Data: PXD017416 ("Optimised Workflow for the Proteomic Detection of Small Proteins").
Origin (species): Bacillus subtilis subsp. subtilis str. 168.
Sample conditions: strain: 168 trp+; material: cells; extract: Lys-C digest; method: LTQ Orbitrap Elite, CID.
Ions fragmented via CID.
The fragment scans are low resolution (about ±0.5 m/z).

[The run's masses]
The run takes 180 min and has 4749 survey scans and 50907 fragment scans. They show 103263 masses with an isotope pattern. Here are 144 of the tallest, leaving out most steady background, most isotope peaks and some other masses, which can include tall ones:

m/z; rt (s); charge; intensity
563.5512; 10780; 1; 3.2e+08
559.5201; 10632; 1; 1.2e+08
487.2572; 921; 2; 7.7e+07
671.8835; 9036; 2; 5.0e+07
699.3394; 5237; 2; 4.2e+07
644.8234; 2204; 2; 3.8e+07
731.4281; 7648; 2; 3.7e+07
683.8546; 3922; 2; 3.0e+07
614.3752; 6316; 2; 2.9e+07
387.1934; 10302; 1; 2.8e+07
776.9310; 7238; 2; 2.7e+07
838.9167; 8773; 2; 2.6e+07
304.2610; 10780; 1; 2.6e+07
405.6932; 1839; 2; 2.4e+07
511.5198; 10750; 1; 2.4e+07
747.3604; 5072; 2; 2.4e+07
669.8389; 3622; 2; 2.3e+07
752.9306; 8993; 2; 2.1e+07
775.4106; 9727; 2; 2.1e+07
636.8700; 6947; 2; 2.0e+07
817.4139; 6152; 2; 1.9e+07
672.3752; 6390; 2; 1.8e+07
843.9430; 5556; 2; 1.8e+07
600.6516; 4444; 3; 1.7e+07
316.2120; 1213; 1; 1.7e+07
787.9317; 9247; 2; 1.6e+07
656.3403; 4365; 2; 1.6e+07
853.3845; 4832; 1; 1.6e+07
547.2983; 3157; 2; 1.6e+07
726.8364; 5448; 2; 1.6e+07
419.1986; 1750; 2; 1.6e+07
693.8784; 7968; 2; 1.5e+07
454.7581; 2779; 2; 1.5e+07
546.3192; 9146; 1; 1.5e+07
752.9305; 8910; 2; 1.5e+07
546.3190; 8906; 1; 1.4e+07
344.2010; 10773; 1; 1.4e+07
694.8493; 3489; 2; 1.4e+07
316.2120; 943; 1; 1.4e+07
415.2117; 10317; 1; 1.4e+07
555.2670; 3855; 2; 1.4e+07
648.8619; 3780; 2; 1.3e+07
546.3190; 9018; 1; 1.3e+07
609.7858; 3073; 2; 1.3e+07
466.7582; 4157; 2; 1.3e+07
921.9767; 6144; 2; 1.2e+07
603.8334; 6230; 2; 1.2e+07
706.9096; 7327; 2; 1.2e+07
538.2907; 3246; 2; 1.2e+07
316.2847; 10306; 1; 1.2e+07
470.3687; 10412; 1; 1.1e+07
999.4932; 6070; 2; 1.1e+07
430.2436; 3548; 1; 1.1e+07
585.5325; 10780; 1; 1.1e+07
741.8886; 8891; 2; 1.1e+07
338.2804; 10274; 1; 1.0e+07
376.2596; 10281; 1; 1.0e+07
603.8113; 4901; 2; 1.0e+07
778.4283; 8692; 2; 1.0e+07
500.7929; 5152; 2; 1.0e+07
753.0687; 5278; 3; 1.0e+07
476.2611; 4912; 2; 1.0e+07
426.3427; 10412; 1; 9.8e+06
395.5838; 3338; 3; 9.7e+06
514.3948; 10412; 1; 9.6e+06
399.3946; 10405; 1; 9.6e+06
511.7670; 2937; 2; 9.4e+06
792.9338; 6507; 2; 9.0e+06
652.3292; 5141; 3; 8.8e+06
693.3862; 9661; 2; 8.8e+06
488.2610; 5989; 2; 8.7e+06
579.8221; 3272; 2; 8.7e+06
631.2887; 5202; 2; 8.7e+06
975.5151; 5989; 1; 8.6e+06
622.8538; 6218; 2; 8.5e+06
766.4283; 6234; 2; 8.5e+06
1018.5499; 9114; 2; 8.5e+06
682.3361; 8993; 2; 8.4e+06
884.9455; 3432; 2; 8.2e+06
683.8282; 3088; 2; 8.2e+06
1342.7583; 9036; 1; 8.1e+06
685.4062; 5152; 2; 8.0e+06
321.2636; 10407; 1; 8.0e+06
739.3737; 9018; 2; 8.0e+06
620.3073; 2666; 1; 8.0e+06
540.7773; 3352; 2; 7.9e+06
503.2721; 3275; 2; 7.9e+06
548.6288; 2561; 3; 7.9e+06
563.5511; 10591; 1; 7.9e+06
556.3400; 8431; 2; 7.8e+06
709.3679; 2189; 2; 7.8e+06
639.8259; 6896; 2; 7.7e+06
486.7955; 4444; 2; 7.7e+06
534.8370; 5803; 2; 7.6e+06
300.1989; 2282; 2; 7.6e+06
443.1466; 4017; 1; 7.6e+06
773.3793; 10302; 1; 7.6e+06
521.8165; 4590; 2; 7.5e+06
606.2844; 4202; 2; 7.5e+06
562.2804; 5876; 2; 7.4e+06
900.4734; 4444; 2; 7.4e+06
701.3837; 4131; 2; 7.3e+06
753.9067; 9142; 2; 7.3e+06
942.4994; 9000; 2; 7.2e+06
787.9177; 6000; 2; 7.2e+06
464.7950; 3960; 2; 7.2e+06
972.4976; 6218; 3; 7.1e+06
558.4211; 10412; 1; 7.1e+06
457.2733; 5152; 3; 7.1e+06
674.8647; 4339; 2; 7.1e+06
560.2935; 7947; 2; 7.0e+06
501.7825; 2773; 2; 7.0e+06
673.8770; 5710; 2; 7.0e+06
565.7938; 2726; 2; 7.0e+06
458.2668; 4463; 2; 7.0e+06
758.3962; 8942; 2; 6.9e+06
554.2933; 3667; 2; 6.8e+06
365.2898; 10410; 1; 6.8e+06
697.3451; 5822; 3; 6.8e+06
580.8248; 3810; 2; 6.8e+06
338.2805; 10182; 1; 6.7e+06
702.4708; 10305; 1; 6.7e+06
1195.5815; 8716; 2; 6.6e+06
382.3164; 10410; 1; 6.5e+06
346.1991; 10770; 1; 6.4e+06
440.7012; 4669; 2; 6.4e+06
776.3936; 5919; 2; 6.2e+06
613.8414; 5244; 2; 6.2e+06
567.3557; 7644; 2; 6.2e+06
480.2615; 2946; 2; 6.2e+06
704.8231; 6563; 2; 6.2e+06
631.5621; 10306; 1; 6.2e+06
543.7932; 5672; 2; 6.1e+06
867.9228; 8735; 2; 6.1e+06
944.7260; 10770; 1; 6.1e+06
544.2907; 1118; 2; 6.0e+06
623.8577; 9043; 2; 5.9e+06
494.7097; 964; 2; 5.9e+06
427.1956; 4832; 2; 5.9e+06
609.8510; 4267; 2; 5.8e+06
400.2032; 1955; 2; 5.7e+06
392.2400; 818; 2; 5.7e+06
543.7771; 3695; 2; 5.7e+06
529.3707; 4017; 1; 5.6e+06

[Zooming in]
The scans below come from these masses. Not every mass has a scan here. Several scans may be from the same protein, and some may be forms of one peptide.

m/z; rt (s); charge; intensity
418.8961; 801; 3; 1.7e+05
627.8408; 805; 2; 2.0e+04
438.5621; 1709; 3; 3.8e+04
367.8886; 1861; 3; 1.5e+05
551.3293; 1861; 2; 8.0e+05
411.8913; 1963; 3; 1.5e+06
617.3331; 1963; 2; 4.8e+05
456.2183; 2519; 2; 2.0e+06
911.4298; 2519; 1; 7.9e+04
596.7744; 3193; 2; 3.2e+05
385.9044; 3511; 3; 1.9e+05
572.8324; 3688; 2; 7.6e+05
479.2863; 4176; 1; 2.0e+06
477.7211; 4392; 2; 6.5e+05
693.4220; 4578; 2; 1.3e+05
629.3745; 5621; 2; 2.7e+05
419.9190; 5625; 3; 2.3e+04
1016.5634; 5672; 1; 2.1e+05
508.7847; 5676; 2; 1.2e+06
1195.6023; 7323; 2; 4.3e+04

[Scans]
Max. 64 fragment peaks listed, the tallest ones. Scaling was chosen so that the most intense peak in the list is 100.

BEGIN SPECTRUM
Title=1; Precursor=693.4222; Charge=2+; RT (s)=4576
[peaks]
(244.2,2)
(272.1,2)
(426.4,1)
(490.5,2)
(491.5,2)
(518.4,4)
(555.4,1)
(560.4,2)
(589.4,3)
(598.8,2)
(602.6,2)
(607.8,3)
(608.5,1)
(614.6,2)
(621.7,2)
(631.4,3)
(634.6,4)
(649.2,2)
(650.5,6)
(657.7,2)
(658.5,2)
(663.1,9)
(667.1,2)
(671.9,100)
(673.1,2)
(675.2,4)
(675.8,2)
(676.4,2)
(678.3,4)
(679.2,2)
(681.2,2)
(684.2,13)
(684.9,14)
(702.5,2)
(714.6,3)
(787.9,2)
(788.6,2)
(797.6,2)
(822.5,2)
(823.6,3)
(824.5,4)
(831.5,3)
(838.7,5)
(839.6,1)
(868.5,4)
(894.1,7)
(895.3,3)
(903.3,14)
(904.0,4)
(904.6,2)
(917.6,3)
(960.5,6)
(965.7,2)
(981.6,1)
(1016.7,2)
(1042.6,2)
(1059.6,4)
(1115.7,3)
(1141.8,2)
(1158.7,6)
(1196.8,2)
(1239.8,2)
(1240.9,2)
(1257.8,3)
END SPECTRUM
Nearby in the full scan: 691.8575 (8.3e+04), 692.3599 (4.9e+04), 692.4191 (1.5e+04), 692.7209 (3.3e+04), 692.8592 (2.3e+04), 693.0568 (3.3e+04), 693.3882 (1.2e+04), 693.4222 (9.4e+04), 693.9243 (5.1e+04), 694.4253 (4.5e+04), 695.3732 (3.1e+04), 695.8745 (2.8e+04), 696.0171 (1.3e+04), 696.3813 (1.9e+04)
Peptide call: no reliable match

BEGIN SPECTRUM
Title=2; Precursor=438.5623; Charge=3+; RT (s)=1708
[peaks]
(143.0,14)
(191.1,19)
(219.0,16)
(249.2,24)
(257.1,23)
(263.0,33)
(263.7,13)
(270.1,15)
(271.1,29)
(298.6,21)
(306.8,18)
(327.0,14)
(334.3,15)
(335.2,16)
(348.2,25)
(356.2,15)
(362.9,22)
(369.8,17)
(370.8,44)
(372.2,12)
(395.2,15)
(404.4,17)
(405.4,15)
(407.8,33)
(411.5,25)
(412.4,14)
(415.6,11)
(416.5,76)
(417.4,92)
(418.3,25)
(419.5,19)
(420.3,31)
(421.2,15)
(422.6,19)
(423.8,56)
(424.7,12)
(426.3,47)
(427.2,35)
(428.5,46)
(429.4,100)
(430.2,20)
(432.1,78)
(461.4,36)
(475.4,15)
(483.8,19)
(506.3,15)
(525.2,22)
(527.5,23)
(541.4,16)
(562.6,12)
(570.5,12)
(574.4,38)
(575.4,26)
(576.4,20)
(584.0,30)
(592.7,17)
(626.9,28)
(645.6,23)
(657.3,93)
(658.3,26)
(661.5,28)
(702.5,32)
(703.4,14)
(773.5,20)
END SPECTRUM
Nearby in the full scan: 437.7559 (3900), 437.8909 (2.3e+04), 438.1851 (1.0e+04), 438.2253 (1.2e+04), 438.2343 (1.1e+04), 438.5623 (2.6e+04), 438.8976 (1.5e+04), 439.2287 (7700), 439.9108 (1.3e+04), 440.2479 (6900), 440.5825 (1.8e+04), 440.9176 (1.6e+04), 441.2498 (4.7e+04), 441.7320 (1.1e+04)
Peptide call: (+43.01)-RM(+15.99)GHAGAIISGGK
Estimated probability: 40%
From: Succinate--CoA ligase [ADP-forming] subunit alpha (sucD, P80865), if the peptide is right
Fragment matches: y4 at 348.2; y5 at 461.4; y6 at 574.4; y7 at 645.6; y8 at 702.5; y9 at 773.5; b4 at 541.4; b4^2 at 271.1; b5^2 at 306.8; b6^2 at 335.2; b7^2 at 370.8; b9^2 at 483.8; b10^2 at 527.5; y8 iso1 at 703.4

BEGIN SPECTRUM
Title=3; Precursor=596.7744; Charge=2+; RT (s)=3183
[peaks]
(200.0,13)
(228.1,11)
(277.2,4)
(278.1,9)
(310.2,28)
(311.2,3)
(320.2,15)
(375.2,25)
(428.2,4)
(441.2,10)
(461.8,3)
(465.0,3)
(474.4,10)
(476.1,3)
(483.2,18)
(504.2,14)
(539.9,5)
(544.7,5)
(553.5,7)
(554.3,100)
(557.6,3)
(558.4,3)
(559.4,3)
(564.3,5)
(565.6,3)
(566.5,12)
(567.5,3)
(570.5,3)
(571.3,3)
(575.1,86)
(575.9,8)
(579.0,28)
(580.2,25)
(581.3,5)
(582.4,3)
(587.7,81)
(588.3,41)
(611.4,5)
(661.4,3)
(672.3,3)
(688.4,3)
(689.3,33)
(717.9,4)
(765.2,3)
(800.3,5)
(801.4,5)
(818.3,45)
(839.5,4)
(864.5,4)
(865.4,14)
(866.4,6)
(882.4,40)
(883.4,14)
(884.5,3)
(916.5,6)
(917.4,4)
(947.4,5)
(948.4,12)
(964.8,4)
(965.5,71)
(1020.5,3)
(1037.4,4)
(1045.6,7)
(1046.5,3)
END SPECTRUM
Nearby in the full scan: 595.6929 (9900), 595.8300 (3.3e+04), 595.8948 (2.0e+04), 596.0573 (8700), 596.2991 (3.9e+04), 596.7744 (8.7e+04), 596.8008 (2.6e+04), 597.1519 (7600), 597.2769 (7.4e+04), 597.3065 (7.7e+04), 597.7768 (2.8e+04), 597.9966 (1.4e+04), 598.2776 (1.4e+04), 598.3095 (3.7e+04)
Peptide call: NLFETC(+57.02)K(+43.01)TH
Estimated probability: 85%
From: Succinate--CoA ligase [ADP-forming] subunit alpha (sucD, P80865)
Fragment matches: y3 at 428.2; y5 at 689.3; y6 at 818.3; y7 at 965.5; y7^2 at 483.2; y8^2 at 539.9; b2 at 228.1; b3 at 375.2; b4 at 504.2; b8 at 1037.4; y5-NH3 at 672.3; y6-H2O at 800.3; y6-NH3 at 801.4; y7-H2O at 947.4; y7-NH3 at 948.4; y7-H2O^2 at 474.4; a2 at 200.0; precursor-H2O^2 at 587.7

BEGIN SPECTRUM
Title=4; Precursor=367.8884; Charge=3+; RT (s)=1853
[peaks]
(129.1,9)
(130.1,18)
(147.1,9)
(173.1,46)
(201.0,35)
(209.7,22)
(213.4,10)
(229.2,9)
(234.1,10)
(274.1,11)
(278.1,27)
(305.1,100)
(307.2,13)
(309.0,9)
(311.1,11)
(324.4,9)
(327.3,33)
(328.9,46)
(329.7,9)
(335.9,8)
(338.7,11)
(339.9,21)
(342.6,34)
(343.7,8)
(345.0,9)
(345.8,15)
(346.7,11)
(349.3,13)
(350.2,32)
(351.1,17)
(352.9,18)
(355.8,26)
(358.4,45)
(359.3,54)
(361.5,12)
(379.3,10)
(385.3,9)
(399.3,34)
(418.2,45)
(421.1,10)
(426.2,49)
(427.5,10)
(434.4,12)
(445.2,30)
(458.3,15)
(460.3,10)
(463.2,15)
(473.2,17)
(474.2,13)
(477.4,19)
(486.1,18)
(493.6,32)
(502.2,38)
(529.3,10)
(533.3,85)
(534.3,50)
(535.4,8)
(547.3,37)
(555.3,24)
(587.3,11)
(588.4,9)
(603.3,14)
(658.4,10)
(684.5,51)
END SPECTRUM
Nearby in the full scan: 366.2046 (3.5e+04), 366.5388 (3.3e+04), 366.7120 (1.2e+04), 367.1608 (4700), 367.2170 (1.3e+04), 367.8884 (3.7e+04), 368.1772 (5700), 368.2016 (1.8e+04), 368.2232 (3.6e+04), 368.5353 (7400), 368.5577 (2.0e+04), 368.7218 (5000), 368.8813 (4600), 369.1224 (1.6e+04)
Peptide call: KVVVEEIASK
Estimated probability: 99%
From: Large ribosomal subunit protein uL10 (rplJ, P42923)
Fragment matches: y1 at 147.1; y2 at 234.1; y3 at 305.1; y4 at 418.2; y5 at 547.3; y5^2 at 274.1; y6^2 at 338.7; b3 at 327.3; b4 at 426.2; b5 at 555.3; b5^2 at 278.1; b6 at 684.5; b6^2 at 342.6; b7^2 at 399.3; y1-H2O at 129.1; y1-NH3 at 130.1

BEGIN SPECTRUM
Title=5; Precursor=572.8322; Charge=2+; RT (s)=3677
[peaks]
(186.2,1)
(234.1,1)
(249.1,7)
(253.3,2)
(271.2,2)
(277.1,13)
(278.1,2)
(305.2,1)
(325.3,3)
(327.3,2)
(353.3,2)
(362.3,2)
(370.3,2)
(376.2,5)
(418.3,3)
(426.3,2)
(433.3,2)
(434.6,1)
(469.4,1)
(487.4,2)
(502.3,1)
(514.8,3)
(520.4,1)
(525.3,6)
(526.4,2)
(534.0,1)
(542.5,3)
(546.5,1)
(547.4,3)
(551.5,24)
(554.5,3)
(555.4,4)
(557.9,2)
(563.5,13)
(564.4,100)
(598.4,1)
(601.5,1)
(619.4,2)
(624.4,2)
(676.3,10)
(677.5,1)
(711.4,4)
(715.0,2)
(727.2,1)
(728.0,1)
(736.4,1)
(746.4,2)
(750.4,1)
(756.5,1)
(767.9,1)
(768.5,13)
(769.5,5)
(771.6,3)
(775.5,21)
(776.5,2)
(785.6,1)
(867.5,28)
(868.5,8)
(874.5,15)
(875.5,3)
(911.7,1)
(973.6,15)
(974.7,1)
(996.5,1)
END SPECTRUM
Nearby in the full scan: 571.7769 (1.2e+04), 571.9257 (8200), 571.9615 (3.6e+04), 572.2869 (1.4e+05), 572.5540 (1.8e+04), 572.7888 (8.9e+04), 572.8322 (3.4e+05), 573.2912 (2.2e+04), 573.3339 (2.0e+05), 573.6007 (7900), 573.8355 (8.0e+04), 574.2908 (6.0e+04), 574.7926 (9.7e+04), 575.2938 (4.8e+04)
Compared with scan 4, the neutral mass is about 43.01 Da heavier. Recurring here: scan 4's y4 and y5. Moved by the same mass: that scan's b3 to 370.3.
Peptide call: (+43.01)-KVVVEEIASK
Estimated probability: 75%
Not ruled out: K(+43.01)VVVEEIASK [15%]
Too few site-determining ions to place the modification firmly.
From: Large ribosomal subunit protein uL10 (rplJ, P42923)
Fragment matches (best match): y4 at 418.3; y5 at 547.4; y6 at 676.3; y7 at 775.5; y8 at 874.5; y9 at 973.6; y9^2 at 487.4; b2 at 271.2; b3 at 370.3; b2-H2O at 253.3; b3-NH3 at 353.3; y6 iso1 at 677.5; y7 iso1 at 776.5; y8 iso1 at 875.5; y9 iso1 at 974.7

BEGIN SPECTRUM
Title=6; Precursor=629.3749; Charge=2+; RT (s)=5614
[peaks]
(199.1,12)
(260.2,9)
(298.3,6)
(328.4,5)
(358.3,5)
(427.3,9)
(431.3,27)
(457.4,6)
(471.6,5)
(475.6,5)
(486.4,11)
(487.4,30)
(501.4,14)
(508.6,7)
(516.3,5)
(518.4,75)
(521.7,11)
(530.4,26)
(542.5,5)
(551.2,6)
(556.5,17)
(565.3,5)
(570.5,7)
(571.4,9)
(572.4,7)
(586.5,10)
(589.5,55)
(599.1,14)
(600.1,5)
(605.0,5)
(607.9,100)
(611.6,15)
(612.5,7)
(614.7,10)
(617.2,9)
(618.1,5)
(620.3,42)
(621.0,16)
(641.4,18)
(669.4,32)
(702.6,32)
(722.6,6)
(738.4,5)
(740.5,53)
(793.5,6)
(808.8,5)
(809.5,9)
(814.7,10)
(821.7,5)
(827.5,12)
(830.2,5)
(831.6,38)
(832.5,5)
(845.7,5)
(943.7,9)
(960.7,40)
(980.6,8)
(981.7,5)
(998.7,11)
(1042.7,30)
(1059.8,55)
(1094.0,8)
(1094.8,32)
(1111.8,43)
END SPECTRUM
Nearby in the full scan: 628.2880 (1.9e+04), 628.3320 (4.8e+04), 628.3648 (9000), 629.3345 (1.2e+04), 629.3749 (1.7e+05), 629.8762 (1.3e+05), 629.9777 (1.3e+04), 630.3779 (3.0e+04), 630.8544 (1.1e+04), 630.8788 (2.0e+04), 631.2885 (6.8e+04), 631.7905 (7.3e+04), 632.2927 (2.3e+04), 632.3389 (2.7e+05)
Peptide call: VVVEEIASK(+43.01)LK
Estimated probability: 90%
From: Large ribosomal subunit protein uL10 (rplJ, P42923)
Fragment matches: y2 at 260.2; y3 at 431.3; y4 at 518.4; y5 at 589.5; y6 at 702.6; y7 at 831.6; y8 at 960.7; y9 at 1059.8; y9^2 at 530.4; b2 at 199.1; b3 at 298.3; b4 at 427.3; b6 at 669.4; b7 at 740.5; b8 at 827.5; b9 at 998.7; b10 at 1111.8; y4-NH3 at 501.4; y7-NH3 at 814.7; y8-NH3 at 943.7; b7-H2O at 722.6; b8-H2O at 809.5; b9-H2O at 980.6; a6 at 641.4; b5 or b10^2 at 556.5; precursor-H2O^2 at 620.3; y7 iso1 at 832.5

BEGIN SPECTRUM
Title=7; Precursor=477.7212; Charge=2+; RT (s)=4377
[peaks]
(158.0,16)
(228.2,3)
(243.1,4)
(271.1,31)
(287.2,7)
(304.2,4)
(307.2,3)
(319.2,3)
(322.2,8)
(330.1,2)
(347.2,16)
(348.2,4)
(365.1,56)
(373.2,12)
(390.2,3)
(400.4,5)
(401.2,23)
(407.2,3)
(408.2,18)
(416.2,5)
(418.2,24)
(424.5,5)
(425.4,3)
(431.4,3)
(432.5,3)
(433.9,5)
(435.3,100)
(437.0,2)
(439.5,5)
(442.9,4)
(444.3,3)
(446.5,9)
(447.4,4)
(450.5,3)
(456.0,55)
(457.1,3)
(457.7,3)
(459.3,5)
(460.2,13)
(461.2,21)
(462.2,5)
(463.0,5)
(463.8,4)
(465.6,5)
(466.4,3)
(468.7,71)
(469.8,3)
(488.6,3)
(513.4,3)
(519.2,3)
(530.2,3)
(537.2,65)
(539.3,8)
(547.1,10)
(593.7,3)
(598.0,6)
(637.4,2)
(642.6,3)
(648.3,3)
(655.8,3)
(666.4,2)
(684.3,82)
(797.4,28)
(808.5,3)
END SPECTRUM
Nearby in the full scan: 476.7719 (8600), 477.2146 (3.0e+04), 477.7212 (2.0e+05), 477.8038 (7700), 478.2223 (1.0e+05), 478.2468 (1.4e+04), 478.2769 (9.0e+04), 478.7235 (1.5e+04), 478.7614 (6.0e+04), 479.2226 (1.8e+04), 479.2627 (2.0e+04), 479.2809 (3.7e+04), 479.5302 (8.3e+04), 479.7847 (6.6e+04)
Peptide call: (+43.01)-NLFETC(+57.02)K
Estimated probability: 85%
From: Succinate--CoA ligase [ADP-forming] subunit alpha (sucD, P80865)
Fragment matches: y2 at 307.2; y3 at 408.2; y4 at 537.2; y5 at 684.3; y6 at 797.4; b1 at 158.0; b2 at 271.1; b3 at 418.2; b4 at 547.1; b5 at 648.3; b3-NH3 at 401.2; b4-NH3 at 530.2; a2 at 243.1; precursor-H2O^2 at 468.7

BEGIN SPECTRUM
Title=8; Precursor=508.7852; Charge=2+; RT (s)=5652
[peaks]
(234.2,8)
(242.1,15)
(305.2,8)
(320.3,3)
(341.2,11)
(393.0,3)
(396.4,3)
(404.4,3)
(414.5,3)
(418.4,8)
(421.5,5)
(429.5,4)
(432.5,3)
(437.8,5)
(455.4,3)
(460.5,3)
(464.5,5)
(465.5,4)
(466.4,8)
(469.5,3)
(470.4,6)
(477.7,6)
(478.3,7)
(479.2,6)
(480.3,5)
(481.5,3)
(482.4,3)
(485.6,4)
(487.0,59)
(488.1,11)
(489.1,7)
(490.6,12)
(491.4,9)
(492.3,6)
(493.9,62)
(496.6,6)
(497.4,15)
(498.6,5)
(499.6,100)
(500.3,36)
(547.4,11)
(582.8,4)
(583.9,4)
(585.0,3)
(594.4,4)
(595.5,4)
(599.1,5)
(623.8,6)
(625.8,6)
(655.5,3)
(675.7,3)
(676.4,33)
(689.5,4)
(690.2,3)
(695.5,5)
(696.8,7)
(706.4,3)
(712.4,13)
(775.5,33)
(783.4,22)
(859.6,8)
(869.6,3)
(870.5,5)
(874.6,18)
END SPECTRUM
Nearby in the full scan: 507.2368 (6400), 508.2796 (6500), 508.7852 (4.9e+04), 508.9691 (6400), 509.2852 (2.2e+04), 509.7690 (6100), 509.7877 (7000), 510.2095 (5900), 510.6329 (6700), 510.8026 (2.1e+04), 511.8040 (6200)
Relative to scan 4, the neutral mass is about 85.09 Da lighter. The peaks in common include that scan's y2, y3, y4 and y5. Moved by the same mass: scan 4's b3 to 242.1 (b2 here), b4 to 341.2 (b3 here), b5 to 470.4 (b4 here).
Peptide call: (+43.01)-VVVEEIASK
Estimated probability: 90%
From: Large ribosomal subunit protein uL10 (rplJ, P42923)
Fragment matches: y2 at 234.2; y3 at 305.2; y4 at 418.4; y5 at 547.4; y6 at 676.4; y7 at 775.5; y8 at 874.6; b2 at 242.1; b3 at 341.2; b4 at 470.4; b6 at 712.4; b7 at 783.4; b8 at 870.5; precursor-H2O^2 at 499.6

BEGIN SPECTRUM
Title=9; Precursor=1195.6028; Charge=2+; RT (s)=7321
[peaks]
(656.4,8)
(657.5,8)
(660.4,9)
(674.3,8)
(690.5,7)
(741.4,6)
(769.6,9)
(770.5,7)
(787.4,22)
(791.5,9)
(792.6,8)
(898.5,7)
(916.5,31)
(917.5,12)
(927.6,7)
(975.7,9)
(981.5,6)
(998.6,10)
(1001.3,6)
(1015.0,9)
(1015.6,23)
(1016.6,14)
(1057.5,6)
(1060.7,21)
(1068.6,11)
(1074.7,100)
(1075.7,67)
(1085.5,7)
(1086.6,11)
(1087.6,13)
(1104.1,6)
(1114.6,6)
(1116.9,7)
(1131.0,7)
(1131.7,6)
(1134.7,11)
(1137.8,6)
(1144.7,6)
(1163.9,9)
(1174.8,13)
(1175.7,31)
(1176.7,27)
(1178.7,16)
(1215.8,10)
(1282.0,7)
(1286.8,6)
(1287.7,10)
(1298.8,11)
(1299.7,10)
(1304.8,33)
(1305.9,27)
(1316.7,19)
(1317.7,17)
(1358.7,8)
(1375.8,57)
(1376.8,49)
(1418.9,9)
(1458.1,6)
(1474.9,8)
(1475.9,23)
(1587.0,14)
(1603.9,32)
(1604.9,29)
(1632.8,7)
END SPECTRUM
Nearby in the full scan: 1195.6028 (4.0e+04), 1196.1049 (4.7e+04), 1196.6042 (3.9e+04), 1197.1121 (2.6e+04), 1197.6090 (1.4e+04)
Peptide call: (+57.02)-TLNAC(+57.02)GIEVAETPSVMGETLIK
Estimated probability: 35%
From: Succinate--CoA ligase [ADP-forming] subunit alpha (sucD, P80865), if the peptide is right
Fragment matches: y6 at 660.4; y7 at 791.5; y10 at 1074.7; y11 at 1175.7; y12 at 1304.8; y13 at 1375.8; y14 at 1474.9; y15 at 1603.9; y21^2 at 1116.9; b6 at 674.3; b7 at 787.4; b8 at 916.5; b9 at 1015.6; b10 at 1086.6; b12 at 1316.7; y12-H2O at 1286.8; y12-NH3 at 1287.7; y13-NH3 at 1358.7; y15-NH3 at 1587.0; b6-H2O at 656.4; b8-H2O at 898.5; b9-NH3 at 998.6; b10-H2O at 1068.6; b12-H2O at 1298.8; b8 iso1 at 917.5; b9 iso1 at 1016.6; y10 iso1 at 1075.7; y11 iso1 at 1176.7; y12 iso1 at 1305.9; b12 iso1 at 1317.7; y13 iso1 at 1376.8; y15 iso1 at 1604.9

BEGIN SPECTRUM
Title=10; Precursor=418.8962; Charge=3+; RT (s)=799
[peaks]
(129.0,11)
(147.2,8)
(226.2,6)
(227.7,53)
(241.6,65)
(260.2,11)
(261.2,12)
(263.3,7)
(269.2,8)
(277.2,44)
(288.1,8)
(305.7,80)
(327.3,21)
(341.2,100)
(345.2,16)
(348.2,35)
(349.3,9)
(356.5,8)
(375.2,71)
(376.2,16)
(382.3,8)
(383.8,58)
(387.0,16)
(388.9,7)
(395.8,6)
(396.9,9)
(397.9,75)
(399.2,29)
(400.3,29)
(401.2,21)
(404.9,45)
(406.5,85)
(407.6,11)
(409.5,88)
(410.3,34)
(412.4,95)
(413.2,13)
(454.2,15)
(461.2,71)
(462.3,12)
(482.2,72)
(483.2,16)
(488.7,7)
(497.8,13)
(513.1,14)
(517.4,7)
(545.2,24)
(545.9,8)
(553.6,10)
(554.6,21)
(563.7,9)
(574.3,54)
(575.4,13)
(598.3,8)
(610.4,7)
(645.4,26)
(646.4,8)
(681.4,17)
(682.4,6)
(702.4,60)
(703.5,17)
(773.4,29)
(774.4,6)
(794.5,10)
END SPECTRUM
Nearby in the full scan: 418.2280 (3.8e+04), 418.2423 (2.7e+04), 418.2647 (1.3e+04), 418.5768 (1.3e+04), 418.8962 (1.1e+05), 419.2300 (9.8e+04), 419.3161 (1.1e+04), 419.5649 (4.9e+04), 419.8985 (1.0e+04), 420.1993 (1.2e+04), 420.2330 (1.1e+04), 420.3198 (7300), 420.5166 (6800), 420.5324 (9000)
Peptide call: RMGHAGAIISGGK
Estimated probability: 99%
From: Succinate--CoA ligase [ADP-forming] subunit alpha (sucD, P80865)
Fragment matches: y1 at 147.2; y3 at 261.2; y4 at 348.2; y5 at 461.2; y6 at 574.3; y7 at 645.4; y8 at 702.4; y9 at 773.4; b2 at 288.1; b3 at 345.2; b4 at 482.2; b4^2 at 241.6; b5^2 at 277.2; b6 at 610.4; b6^2 at 305.7; b7 at 681.4; b7^2 at 341.2; b8 at 794.5; b8^2 at 397.9; b10^2 at 497.8; b12^2 at 554.6; b8-H2O^2 at 388.9; b10-H2O^2 at 488.7; b11-H2O^2 at 517.4; b12-H2O^2 at 545.9; a2 at 260.2; a1 or y1-H2O at 129.0; b9^2 or a4 at 454.2; y5 iso1 at 462.3; b4 iso1 at 483.2; y6 iso1 at 575.4; y7 iso1 at 646.4; b7 iso1 at 682.4; y8 iso1 at 703.5; y9 iso1 at 774.4

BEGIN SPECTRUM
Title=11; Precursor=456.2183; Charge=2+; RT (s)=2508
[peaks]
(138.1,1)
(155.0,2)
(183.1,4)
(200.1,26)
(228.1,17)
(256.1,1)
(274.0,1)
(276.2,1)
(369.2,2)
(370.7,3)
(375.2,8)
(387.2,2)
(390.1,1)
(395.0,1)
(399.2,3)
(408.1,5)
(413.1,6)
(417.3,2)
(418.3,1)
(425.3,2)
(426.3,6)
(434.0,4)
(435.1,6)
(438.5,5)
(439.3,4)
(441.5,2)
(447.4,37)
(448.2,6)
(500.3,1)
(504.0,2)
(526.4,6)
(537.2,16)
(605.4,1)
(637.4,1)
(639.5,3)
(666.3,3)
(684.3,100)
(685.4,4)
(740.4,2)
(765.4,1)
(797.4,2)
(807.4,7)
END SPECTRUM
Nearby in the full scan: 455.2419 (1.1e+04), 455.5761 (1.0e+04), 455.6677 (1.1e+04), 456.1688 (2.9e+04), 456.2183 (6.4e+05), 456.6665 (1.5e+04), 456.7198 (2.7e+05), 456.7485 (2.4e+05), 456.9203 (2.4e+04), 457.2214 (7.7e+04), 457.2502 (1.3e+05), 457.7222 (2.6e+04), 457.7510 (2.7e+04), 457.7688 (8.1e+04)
Relative to scan 7, the neutral mass is about 43.01 Da lighter. The peaks in common include that scan's y3, y4 and y5. Moved by the same mass: that scan's b2 to 228.1, b3 to 375.2.
Peptide call: NLFETC(+57.02)K
Estimated probability: 99%
From: Succinate--CoA ligase [ADP-forming] subunit alpha (sucD, P80865)
Fragment matches: y3 at 408.1; y4 at 537.2; y5 at 684.3; y6^2 at 399.2; b2 at 228.1; b3 at 375.2; y5-H2O at 666.3; a2 at 200.1; precursor-H2O^2 at 447.4; y5 iso1 at 685.4

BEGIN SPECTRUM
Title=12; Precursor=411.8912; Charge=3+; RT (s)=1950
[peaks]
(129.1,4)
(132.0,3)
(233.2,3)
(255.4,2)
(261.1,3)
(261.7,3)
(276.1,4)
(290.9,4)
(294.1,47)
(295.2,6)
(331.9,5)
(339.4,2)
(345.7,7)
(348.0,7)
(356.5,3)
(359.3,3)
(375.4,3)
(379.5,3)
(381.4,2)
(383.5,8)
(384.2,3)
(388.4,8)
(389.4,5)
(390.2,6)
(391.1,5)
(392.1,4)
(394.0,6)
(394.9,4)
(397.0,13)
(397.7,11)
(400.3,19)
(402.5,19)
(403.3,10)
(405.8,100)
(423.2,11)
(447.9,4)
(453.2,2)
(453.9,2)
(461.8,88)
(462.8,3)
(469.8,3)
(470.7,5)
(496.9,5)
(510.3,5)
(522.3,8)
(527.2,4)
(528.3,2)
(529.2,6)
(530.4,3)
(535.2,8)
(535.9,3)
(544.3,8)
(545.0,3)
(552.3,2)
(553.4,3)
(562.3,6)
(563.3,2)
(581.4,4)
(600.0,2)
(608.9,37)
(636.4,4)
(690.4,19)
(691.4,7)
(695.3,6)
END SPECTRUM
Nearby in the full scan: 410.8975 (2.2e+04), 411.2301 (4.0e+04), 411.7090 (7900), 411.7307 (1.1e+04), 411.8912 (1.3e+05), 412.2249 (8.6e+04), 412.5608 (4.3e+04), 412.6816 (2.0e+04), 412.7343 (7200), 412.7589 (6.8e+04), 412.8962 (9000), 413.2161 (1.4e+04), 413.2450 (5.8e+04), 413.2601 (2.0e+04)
Peptide call: QLREANVEFK
Estimated probability: 99%
From: Large ribosomal subunit protein uL10 (rplJ, P42923)
Fragment matches: y2 at 294.1; y3 at 423.2; y4 at 522.3; y5 at 636.4; b4 at 527.2; y6-NH3 at 690.4; b8-H2O^2 at 461.8; b9-H2O^2 at 535.2; b9^2 or y9-H2O^2 at 544.3; precursor-H2O^3 at 405.8; y6-NH3 iso1 at 691.4

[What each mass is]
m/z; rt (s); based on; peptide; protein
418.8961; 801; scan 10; RMGHAGAIISGGK; sucD
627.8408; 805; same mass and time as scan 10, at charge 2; RMGHAGAIISGGK; sucD
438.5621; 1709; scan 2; (+43.01)-RM(+15.99)GHAGAIISGGK (only a guess); sucD, if the peptide is right
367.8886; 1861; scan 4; KVVVEEIASK; rplJ
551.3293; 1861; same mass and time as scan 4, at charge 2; KVVVEEIASK; rplJ
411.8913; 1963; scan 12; QLREANVEFK; rplJ
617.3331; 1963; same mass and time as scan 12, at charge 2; QLREANVEFK; rplJ
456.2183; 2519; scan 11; NLFETC(+57.02)K; sucD
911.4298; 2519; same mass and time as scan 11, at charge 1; NLFETC(+57.02)K; sucD
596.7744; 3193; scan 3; NLFETC(+57.02)K(+43.01)TH; sucD
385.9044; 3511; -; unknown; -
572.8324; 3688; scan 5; (+43.01)-KVVVEEIASK (site uncertain); rplJ
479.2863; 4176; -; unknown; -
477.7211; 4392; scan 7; (+43.01)-NLFETC(+57.02)K; sucD
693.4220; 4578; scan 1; unknown; -
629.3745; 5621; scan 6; VVVEEIASK(+43.01)LK; rplJ
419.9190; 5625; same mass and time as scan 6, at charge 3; VVVEEIASK(+43.01)LK; rplJ
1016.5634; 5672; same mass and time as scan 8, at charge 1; (+43.01)-VVVEEIASK; rplJ
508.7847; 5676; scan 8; (+43.01)-VVVEEIASK; rplJ
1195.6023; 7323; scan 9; (+57.02)-TLNAC(+57.02)GIEVAETPSVMGETLIK (only a guess); sucD, if the peptide is right

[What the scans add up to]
- Scans 3, 7, 10 and 11: 3 peptides of Succinate--CoA ligase [ADP-forming] subunit alpha (sucD, P80865). These scans cover residues 244-256 and 292-300 of its 300 residues. Scans 2 and 9 may belong here too.
- Scans 4, 5, 6, 8 and 12: 4 peptides of Large ribosomal subunit protein uL10 (rplJ, P42923). These scans cover residues 9-20 and 44-53 of its 166 residues.